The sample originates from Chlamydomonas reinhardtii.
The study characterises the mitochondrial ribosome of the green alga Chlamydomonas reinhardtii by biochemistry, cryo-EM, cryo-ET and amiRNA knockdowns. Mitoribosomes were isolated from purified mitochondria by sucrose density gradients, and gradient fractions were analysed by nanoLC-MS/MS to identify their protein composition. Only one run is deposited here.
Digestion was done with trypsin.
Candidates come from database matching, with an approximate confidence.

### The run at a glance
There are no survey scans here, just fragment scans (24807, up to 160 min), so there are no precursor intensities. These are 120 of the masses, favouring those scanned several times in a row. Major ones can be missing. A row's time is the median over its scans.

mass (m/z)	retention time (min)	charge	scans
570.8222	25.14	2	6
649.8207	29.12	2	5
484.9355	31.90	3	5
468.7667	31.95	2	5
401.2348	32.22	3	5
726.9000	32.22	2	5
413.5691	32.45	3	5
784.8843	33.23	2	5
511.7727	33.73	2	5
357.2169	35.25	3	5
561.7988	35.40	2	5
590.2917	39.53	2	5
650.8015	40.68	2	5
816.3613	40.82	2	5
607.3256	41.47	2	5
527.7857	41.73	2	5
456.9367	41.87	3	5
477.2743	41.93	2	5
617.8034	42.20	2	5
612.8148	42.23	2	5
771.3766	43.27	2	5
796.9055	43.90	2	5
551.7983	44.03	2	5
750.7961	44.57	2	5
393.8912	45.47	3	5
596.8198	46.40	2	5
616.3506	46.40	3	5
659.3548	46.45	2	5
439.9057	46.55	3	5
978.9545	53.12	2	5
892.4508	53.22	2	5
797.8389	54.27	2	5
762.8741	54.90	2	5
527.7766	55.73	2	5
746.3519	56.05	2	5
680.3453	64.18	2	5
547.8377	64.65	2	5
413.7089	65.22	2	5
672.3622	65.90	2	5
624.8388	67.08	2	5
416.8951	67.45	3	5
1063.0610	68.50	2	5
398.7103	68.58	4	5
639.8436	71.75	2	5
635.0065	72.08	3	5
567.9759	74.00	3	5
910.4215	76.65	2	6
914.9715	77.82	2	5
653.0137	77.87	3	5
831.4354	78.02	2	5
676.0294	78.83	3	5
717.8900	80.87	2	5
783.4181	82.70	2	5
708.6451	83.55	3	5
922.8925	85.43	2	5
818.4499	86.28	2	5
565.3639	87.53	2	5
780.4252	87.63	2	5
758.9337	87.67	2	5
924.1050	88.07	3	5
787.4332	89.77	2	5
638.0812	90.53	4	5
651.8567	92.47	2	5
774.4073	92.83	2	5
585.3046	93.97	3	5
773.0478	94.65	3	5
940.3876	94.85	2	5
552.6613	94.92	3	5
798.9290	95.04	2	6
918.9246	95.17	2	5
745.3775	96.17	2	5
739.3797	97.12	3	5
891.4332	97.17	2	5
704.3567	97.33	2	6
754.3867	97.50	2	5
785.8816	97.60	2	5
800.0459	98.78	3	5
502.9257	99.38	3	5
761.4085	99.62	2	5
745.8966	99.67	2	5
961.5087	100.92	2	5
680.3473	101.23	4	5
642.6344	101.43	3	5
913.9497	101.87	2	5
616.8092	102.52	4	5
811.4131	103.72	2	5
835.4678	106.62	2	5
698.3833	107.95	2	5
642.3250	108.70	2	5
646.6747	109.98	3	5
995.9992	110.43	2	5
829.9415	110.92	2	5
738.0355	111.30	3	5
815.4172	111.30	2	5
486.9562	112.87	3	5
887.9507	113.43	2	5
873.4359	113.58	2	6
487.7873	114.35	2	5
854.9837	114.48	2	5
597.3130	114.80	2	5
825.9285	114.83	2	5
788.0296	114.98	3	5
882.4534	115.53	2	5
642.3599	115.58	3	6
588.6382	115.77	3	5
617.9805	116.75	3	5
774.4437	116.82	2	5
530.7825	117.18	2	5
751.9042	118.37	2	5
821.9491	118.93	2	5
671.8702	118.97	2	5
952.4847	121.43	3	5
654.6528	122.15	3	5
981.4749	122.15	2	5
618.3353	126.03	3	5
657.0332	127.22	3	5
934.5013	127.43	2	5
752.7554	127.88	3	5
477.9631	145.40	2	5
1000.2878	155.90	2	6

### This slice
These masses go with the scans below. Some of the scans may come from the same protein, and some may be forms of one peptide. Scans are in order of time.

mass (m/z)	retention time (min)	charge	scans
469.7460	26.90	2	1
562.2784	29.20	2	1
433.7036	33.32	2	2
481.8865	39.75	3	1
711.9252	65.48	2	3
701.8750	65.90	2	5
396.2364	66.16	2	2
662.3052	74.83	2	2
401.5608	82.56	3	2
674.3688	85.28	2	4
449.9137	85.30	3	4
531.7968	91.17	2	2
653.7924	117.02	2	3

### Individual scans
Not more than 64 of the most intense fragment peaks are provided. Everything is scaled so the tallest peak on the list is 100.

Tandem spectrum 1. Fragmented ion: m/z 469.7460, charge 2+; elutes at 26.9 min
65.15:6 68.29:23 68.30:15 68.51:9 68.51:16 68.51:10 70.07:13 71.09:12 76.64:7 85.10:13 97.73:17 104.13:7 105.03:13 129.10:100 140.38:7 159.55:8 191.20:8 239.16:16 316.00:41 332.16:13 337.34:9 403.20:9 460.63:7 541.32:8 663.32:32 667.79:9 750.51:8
Annotation: nothing assigned
Ranking: no confident match

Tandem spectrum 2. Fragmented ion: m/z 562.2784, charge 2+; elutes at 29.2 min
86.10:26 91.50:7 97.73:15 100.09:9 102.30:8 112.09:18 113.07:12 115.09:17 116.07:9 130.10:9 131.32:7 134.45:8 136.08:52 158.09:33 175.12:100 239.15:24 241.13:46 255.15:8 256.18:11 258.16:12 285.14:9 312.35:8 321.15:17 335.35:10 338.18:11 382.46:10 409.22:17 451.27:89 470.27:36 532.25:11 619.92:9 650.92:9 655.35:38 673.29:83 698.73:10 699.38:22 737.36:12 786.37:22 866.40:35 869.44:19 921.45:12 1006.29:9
Annotation:
m/z 175.12: y1
m/z 338.18: y2
m/z 451.27: y3
m/z 737.36: y6
m/z 866.40: y7
m/z 258.16: b2
m/z 673.29: b6
m/z 786.37: b7
m/z 158.09: y1-NH3
m/z 321.15: y2-NH3
m/z 241.13: b2-NH3
m/z 86.10: Imm-L/I
m/z 112.09: Imm-R-NH3
m/z 136.08: Imm-Y
Ranking:
  TREGNDLYR (99%)
From: ATP synthase subunit beta, mitochondrial (ATP2, P38482)
Likely also present: VRVDTQPGPR, charge 2, m/z 562.81; its peaks: b2 256.18, b4 470.27, y6 655.35, b6 699.38, y8 869.44

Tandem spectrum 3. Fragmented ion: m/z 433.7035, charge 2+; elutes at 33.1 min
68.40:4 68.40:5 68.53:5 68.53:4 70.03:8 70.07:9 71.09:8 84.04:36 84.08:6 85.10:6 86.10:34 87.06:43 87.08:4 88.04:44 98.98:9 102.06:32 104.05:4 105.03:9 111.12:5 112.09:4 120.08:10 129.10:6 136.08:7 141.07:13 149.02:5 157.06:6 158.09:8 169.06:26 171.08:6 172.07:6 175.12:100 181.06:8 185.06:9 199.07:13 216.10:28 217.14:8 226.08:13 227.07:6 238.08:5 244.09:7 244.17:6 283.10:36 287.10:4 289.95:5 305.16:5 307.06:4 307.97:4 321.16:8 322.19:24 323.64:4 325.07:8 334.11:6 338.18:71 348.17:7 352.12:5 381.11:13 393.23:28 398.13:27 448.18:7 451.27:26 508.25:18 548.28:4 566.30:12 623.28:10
Relative to scan 2, the neutral mass is about 257.15 Da lighter. The peaks in common include that scan's y1, y2 and y3.
Annotation:
m/z 175.12: y1
m/z 338.18: y2
m/z 451.27: y3
m/z 566.30: y4
m/z 158.09: y1-NH3
m/z 321.16: y2-NH3
m/z 548.28: y4-H2O
m/z 169.06: b2-H2O
m/z 283.10: b3-H2O
m/z 398.13: b4-H2O
m/z 102.06: a1
m/z 172.07: internal-GN
m/z 287.10: internal-GND
m/z 84.04: Imm-E-H2O
m/z 86.10: Imm-L/I
m/z 87.06: Imm-N
m/z 88.04: Imm-D
m/z 112.09: Imm-R-NH3
m/z 136.08: Imm-Y
Ranking:
  EGNDLYR (75%)
From: ATP synthase subunit beta, mitochondrial (ATP2, P38482), if the peptide is right

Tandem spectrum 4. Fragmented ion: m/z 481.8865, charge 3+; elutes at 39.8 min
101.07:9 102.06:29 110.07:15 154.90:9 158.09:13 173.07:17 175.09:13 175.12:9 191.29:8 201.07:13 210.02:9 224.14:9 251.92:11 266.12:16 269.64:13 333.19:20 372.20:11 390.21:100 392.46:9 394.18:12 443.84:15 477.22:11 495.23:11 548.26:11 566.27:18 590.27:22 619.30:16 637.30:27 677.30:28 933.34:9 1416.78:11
Annotation: nothing assigned
Ranking: unassigned

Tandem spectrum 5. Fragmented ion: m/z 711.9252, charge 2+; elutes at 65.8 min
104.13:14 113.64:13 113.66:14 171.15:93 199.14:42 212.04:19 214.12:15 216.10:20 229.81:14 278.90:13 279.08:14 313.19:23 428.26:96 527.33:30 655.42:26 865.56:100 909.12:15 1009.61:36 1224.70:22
Annotation:
m/z 428.26: y4
m/z 527.33: y5
m/z 655.42: y6
m/z 865.56: y8
m/z 1009.61: y10
m/z 1224.70: y12
m/z 199.14: b2
m/z 313.19: b3
m/z 171.15: a2
m/z 214.12: internal-VN
m/z 216.10: internal-NT
Ranking:
  VVNTGSPIKVPVGR (99%)
From: ATP synthase subunit beta, mitochondrial (ATP2, P38482)

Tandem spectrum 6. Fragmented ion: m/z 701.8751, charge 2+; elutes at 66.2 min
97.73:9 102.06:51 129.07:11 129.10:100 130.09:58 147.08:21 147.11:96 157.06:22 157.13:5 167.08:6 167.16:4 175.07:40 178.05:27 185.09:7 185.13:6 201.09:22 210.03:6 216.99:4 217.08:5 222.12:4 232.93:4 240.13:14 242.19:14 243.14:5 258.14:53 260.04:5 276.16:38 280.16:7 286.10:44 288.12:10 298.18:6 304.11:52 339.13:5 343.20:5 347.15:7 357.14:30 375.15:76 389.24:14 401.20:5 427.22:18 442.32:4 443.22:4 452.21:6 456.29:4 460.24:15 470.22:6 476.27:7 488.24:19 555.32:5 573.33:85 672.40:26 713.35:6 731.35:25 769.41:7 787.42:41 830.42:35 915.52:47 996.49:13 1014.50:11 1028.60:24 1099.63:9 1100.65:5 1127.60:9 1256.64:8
Annotation:
m/z 147.11: y1
m/z 276.16: y2
m/z 389.24: y3
m/z 476.27: y4
m/z 573.33: y5
m/z 672.40: y6
m/z 787.42: y7
m/z 915.52: y8
m/z 1028.60: y9
m/z 1099.63: y10
m/z 175.07: b2
m/z 304.11: b3
m/z 375.15: b4
m/z 488.24: b5
m/z 731.35: b7
m/z 830.42: b8
m/z 1014.50: b10
m/z 1127.60: b11
m/z 1256.64: b12
m/z 129.10: y1-H2O
m/z 130.09: y1-NH3
m/z 258.14: y2-H2O
m/z 555.32: y5-H2O
m/z 769.41: y7-H2O
m/z 157.06: b2-H2O
m/z 286.10: b3-H2O
m/z 357.14: b4-H2O
m/z 470.22: b5-H2O
m/z 996.49: b10-H2O
m/z 147.08: a2
m/z 347.15: a4
m/z 460.24: a5
m/z 157.13: internal-AL-CO
m/z 167.08: internal-PS-H2O
m/z 185.09: internal-PS
m/z 185.13: internal-AL
m/z 201.09: internal-EA
m/z 217.08: internal-SE
m/z 242.19: internal-LK
m/z 243.14: internal-LE
m/z 280.16: internal-PSL-H2O
m/z 288.12: internal-SEA
m/z 298.18: internal-PSL
m/z 343.20: internal-KDV
m/z 427.22: internal-PSLE
m/z 102.06: Imm-E
Ranking:
  SSEALKDVPSLEK (99%)
From: ATP synthase subunit beta, mitochondrial (ATP2, P38482)

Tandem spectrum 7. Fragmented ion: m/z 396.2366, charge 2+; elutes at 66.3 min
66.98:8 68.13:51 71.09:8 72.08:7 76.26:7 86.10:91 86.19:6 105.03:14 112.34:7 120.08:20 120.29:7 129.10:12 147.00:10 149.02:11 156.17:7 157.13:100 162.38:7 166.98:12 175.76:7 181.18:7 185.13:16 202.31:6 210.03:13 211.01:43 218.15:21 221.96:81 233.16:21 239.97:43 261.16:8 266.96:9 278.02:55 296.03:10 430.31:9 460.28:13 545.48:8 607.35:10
Annotation:
m/z 218.15: y2
m/z 460.28: y4
m/z 607.35: y5
m/z 185.13: b2
m/z 129.10: y1-H2O
m/z 157.13: a2
m/z 86.10: Imm-L/I
m/z 120.08: Imm-F
Ranking:
  AIFLEAK (85%)
From: Uncharacterized protein (CHLRE_09g402812v5, A0A2K3DF49)

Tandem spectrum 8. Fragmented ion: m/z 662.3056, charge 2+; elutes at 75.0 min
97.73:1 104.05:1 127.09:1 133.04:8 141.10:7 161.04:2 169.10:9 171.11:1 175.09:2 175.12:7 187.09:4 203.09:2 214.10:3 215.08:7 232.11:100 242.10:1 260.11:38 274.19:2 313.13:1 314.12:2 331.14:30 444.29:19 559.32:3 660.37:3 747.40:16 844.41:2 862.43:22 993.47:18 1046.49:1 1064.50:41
Annotation:
m/z 175.12: y1
m/z 274.19: y2
m/z 444.29: y4
m/z 559.32: y5
m/z 660.37: y6
m/z 747.40: y7
m/z 862.43: y8
m/z 993.47: y9
m/z 1064.50: y10
m/z 260.11: b2
m/z 331.14: b3
m/z 844.41: y8-H2O
m/z 1046.49: y10-H2O
m/z 242.10: b2-H2O
m/z 313.13: b3-H2O
m/z 133.04: a1
m/z 232.11: a2
m/z 171.11: internal-VA
m/z 175.09: internal-AM-CO
m/z 203.09: internal-AM
m/z 104.05: Imm-M
Ranking:
  C[Carbamidomethyl]VAMDSTDGLVR (99%)
From: ATP synthase subunit beta, mitochondrial (ATP2, P38482)

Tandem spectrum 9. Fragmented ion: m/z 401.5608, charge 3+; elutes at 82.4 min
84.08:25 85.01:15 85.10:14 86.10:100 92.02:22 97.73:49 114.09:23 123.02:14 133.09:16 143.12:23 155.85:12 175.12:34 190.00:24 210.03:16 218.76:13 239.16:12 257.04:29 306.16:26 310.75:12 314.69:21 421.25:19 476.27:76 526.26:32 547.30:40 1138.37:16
Annotation:
m/z 175.12: y1
m/z 306.16: y2
m/z 476.27: y4
m/z 547.30: y5
m/z 526.26: b4-NH3
m/z 84.08: Imm-K-NH3
m/z 86.10: Imm-L/I
Ranking:
  KREELAGLMR (90%)
From: 60S ribosomal protein L36 (CHLRE_12g484050v5, A8JHU2)

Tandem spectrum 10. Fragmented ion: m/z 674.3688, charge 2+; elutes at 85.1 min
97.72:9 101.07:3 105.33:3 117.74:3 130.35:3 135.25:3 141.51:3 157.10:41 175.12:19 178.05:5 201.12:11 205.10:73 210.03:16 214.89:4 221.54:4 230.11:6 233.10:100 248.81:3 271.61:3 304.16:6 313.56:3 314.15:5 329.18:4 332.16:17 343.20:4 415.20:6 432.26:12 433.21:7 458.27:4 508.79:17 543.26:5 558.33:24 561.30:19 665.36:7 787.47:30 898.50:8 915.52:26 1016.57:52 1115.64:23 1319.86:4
Annotation:
m/z 175.12: y1
m/z 304.16: y2
m/z 432.26: y3
m/z 561.30: y4
m/z 787.47: y6
m/z 915.52: y7
m/z 458.27: y7^2+
m/z 1016.57: y8
m/z 508.79: y8^2+
m/z 1115.64: y9
m/z 558.33: y9^2+
m/z 233.10: b2
m/z 332.16: b3
m/z 433.21: b4
m/z 329.18: y5-NH3^2+
m/z 898.50: y7-NH3
m/z 314.15: b3-H2O
m/z 415.20: b4-H2O
m/z 543.26: b5-H2O
m/z 205.10: a2
m/z 665.36: precursor-H2O^2+
m/z 201.12: internal-VT
m/z 230.11: internal-TQ
m/z 343.20: internal-TQL
m/z 101.07: Imm-Q
Ranking:
  TMVTQLLEKER (99%)
From: Mitochondrial ribosomal protein L17 (MRPL17, A0ABF7PHF5)

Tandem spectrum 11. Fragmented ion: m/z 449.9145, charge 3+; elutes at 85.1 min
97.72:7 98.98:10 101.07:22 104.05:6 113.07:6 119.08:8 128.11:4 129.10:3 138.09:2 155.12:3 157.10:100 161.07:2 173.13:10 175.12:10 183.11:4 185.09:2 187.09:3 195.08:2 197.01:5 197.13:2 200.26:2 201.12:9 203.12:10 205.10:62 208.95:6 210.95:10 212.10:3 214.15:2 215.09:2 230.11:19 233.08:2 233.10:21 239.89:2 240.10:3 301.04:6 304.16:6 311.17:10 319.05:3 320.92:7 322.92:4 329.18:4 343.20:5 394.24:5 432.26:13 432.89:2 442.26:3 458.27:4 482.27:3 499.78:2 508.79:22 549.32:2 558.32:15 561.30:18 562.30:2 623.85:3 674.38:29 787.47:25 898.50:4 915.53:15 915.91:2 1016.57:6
Same neutral mass as scan 10, at another charge and at about the same time. Shared peaks include scan 10's y3, y4, y6, y7, y7^2+, y8, y8^2+ and y9^2+.
Annotation:
m/z 175.12: y1
m/z 304.16: y2
m/z 432.26: y3
m/z 561.30: y4
m/z 674.38: y5
m/z 787.47: y6
m/z 394.24: y6^2+
m/z 915.53: y7
m/z 458.27: y7^2+
m/z 1016.57: y8
m/z 508.79: y8^2+
m/z 558.32: y9^2+
m/z 623.85: y10^2+
m/z 233.10: b2
m/z 329.18: y5-NH3^2+
m/z 898.50: y7-NH3
m/z 499.78: y8-H2O^2+
m/z 549.32: y9-H2O^2+
m/z 215.09: b2-H2O
m/z 205.10: a2
m/z 173.13: internal-VT-CO
m/z 183.11: internal-VT-H2O
m/z 201.12: internal-VT
m/z 212.10: internal-TQ-H2O
m/z 230.11: internal-TQ
m/z 343.20: internal-TQL
m/z 442.26: internal-VTQL
m/z 101.07: Imm-Q
m/z 104.05: Imm-M
Ranking:
  TMVTQLLEKER (99%)
From: Mitochondrial ribosomal protein L17 (MRPL17, A0ABF7PHF5)

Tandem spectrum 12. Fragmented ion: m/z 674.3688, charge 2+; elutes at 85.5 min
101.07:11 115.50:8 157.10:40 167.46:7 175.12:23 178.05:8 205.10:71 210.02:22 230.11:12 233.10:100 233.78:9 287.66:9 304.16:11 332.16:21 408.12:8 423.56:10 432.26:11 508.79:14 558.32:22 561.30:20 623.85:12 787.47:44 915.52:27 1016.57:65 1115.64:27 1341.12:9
The same precursor as scan 10 and at about the same time. Recurring here: scan 10's y3, y4, y6, y7, y8, y8^2+, y9 and y9^2+.
Annotation:
m/z 175.12: y1
m/z 304.16: y2
m/z 432.26: y3
m/z 561.30: y4
m/z 787.47: y6
m/z 915.52: y7
m/z 1016.57: y8
m/z 508.79: y8^2+
m/z 1115.64: y9
m/z 558.32: y9^2+
m/z 623.85: y10^2+
m/z 233.10: b2
m/z 332.16: b3
m/z 205.10: a2
m/z 230.11: internal-TQ
m/z 101.07: Imm-Q
Ranking:
  TMVTQLLEKER (99%)
From: Mitochondrial ribosomal protein L17 (MRPL17, A0ABF7PHF5)

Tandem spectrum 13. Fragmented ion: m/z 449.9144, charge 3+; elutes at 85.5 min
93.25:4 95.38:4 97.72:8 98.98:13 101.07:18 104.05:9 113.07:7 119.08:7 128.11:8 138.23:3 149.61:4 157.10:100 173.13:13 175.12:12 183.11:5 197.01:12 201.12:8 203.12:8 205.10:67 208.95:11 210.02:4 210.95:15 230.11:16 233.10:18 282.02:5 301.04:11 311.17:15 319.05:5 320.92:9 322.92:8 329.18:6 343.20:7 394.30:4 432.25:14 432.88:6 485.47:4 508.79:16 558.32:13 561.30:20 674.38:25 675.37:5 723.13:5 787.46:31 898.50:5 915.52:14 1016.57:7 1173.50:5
Same precursor as scan 11 and at about the same time. Shared peaks include that scan's y3, y4, y5, y6, y7, y8, y8^2+ and y9^2+.
Annotation:
m/z 175.12: y1
m/z 432.25: y3
m/z 561.30: y4
m/z 674.38: y5
m/z 787.46: y6
m/z 915.52: y7
m/z 1016.57: y8
m/z 508.79: y8^2+
m/z 558.32: y9^2+
m/z 233.10: b2
m/z 329.18: y5-NH3^2+
m/z 898.50: y7-NH3
m/z 205.10: a2
m/z 173.13: internal-VT-CO
m/z 183.11: internal-VT-H2O
m/z 201.12: internal-VT
m/z 230.11: internal-TQ
m/z 343.20: internal-TQL
m/z 101.07: Imm-Q
m/z 104.05: Imm-M
Ranking:
  TMVTQLLEKER (99%)
From: Mitochondrial ribosomal protein L17 (MRPL17, A0ABF7PHF5)

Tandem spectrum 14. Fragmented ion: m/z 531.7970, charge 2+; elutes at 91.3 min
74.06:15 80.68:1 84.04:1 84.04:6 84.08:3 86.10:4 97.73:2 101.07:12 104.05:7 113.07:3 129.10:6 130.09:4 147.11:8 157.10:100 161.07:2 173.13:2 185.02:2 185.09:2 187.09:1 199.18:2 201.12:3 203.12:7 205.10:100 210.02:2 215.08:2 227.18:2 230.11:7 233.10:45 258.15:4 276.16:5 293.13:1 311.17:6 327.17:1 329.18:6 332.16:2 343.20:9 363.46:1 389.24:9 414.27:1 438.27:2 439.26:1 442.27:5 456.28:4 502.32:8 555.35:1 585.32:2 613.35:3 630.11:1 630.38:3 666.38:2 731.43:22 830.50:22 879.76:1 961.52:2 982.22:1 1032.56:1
Compared with scan 13, this peptide measures about 285.14 Da lighter. Recurring here: that scan's b2. Shifted by that mass: that scan's y3 to 147.11 (y1 here), y4 to 276.16 (y2 here), y5 to 389.24 (y3 here), y6 to 502.32 (y4 here), y7 to 630.38 (y5 here).
Annotation:
m/z 147.11: y1
m/z 276.16: y2
m/z 389.24: y3
m/z 502.32: y4
m/z 630.38: y5
m/z 731.43: y6
m/z 830.50: y7
m/z 233.10: b2
m/z 332.16: b3
m/z 129.10: y1-H2O
m/z 130.09: y1-NH3
m/z 258.15: y2-H2O
m/z 613.35: y5-NH3
m/z 215.08: b2-H2O
m/z 74.06: a1
m/z 205.10: a2
m/z 173.13: internal-VT-CO
m/z 199.18: internal-LL-CO
m/z 201.12: internal-VT
m/z 227.18: internal-LL
m/z 230.11: internal-TQ
m/z 329.18: internal-VTQ
m/z 343.20: internal-TQL
m/z 442.27: internal-VTQL
m/z 456.28: internal-TQLL
m/z 84.04: Imm-E-H2O
m/z 84.08: Imm-K-NH3
m/z 86.10: Imm-L/I
m/z 101.07: Imm-Q
m/z 104.05: Imm-M
Ranking:
  TMVTQLLEK (99%)
From: Mitochondrial ribosomal protein L17 (MRPL17, A0ABF7PHF5)

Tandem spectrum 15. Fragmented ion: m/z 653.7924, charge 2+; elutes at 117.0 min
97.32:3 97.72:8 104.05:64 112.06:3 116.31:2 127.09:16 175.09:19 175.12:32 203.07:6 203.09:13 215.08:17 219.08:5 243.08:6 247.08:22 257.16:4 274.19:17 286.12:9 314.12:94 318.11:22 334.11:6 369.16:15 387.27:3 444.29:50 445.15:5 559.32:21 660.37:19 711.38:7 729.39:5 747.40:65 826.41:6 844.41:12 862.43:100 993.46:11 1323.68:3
Compared with scan 8, the neutral mass is about 17.03 Da lighter. Recurring here: scan 8's y1, y2, y4, y5, y6, y7, y8 and y9. Shifted by that mass: that scan's b2 to 243.08, b3 to 314.12.
Annotation:
m/z 175.12: y1
m/z 274.19: y2
m/z 387.27: y3
m/z 444.29: y4
m/z 559.32: y5
m/z 660.37: y6
m/z 747.40: y7
m/z 862.43: y8
m/z 993.46: y9
m/z 243.08: b2
m/z 314.12: b3
m/z 445.15: b4
m/z 257.16: y2-NH3
m/z 729.39: y7-H2O
m/z 844.41: y8-H2O
m/z 215.08: a2
m/z 286.12: a3
m/z 175.09: internal-AM-CO
m/z 203.07: internal-DS
m/z 203.09: internal-AM
m/z 219.08: internal-MD-CO
m/z 247.08: internal-MD
m/z 318.11: internal-AMD
m/z 334.11: internal-MDS
m/z 104.05: Imm-M
Ranking:
  C[Pyro-carbamidomethyl]VAMDSTDGLVR (70%)
From: ATP synthase subunit beta, mitochondrial (ATP2, P38482), if the peptide is right

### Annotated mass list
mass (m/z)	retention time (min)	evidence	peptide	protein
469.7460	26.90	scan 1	unknown	-
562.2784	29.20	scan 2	TREGNDLYR	ATP2
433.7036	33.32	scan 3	EGNDLYR (uncertain)	ATP2, if the peptide is right
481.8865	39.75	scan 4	unknown	-
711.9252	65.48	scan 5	VVNTGSPIKVPVGR	ATP2
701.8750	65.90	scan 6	SSEALKDVPSLEK	ATP2
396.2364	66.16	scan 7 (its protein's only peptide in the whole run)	AIFLEAK	Uncharacterized protein (A0A2K3DF49) (rests on one peptide)
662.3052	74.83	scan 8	C[Carbamidomethyl]VAMDSTDGLVR	ATP2
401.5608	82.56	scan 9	KREELAGLMR	60S ribosomal protein L36 (A8JHU2)
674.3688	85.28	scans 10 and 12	TMVTQLLEKER	MRPL17
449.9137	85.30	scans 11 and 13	TMVTQLLEKER	MRPL17
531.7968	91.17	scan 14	TMVTQLLEK	MRPL17
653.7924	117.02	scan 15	C[Pyro-carbamidomethyl]VAMDSTDGLVR (uncertain)	ATP2, if the peptide is right

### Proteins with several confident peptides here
- Scans 2, 5, 6 and 8: 4 peptides of ATP synthase subunit beta, mitochondrial (ATP2, P38482). These scans cover residues 87-98, 102-115, 217-225 and 518-530 of its 574 residues. Scans 3 and 15 may belong here too.
- Scans 10, 11, 12, 13 and 14: 2 peptides of Mitochondrial ribosomal protein L17 (MRPL17, A0ABF7PHF5). These scans cover residues 27-37 of its 136 residues.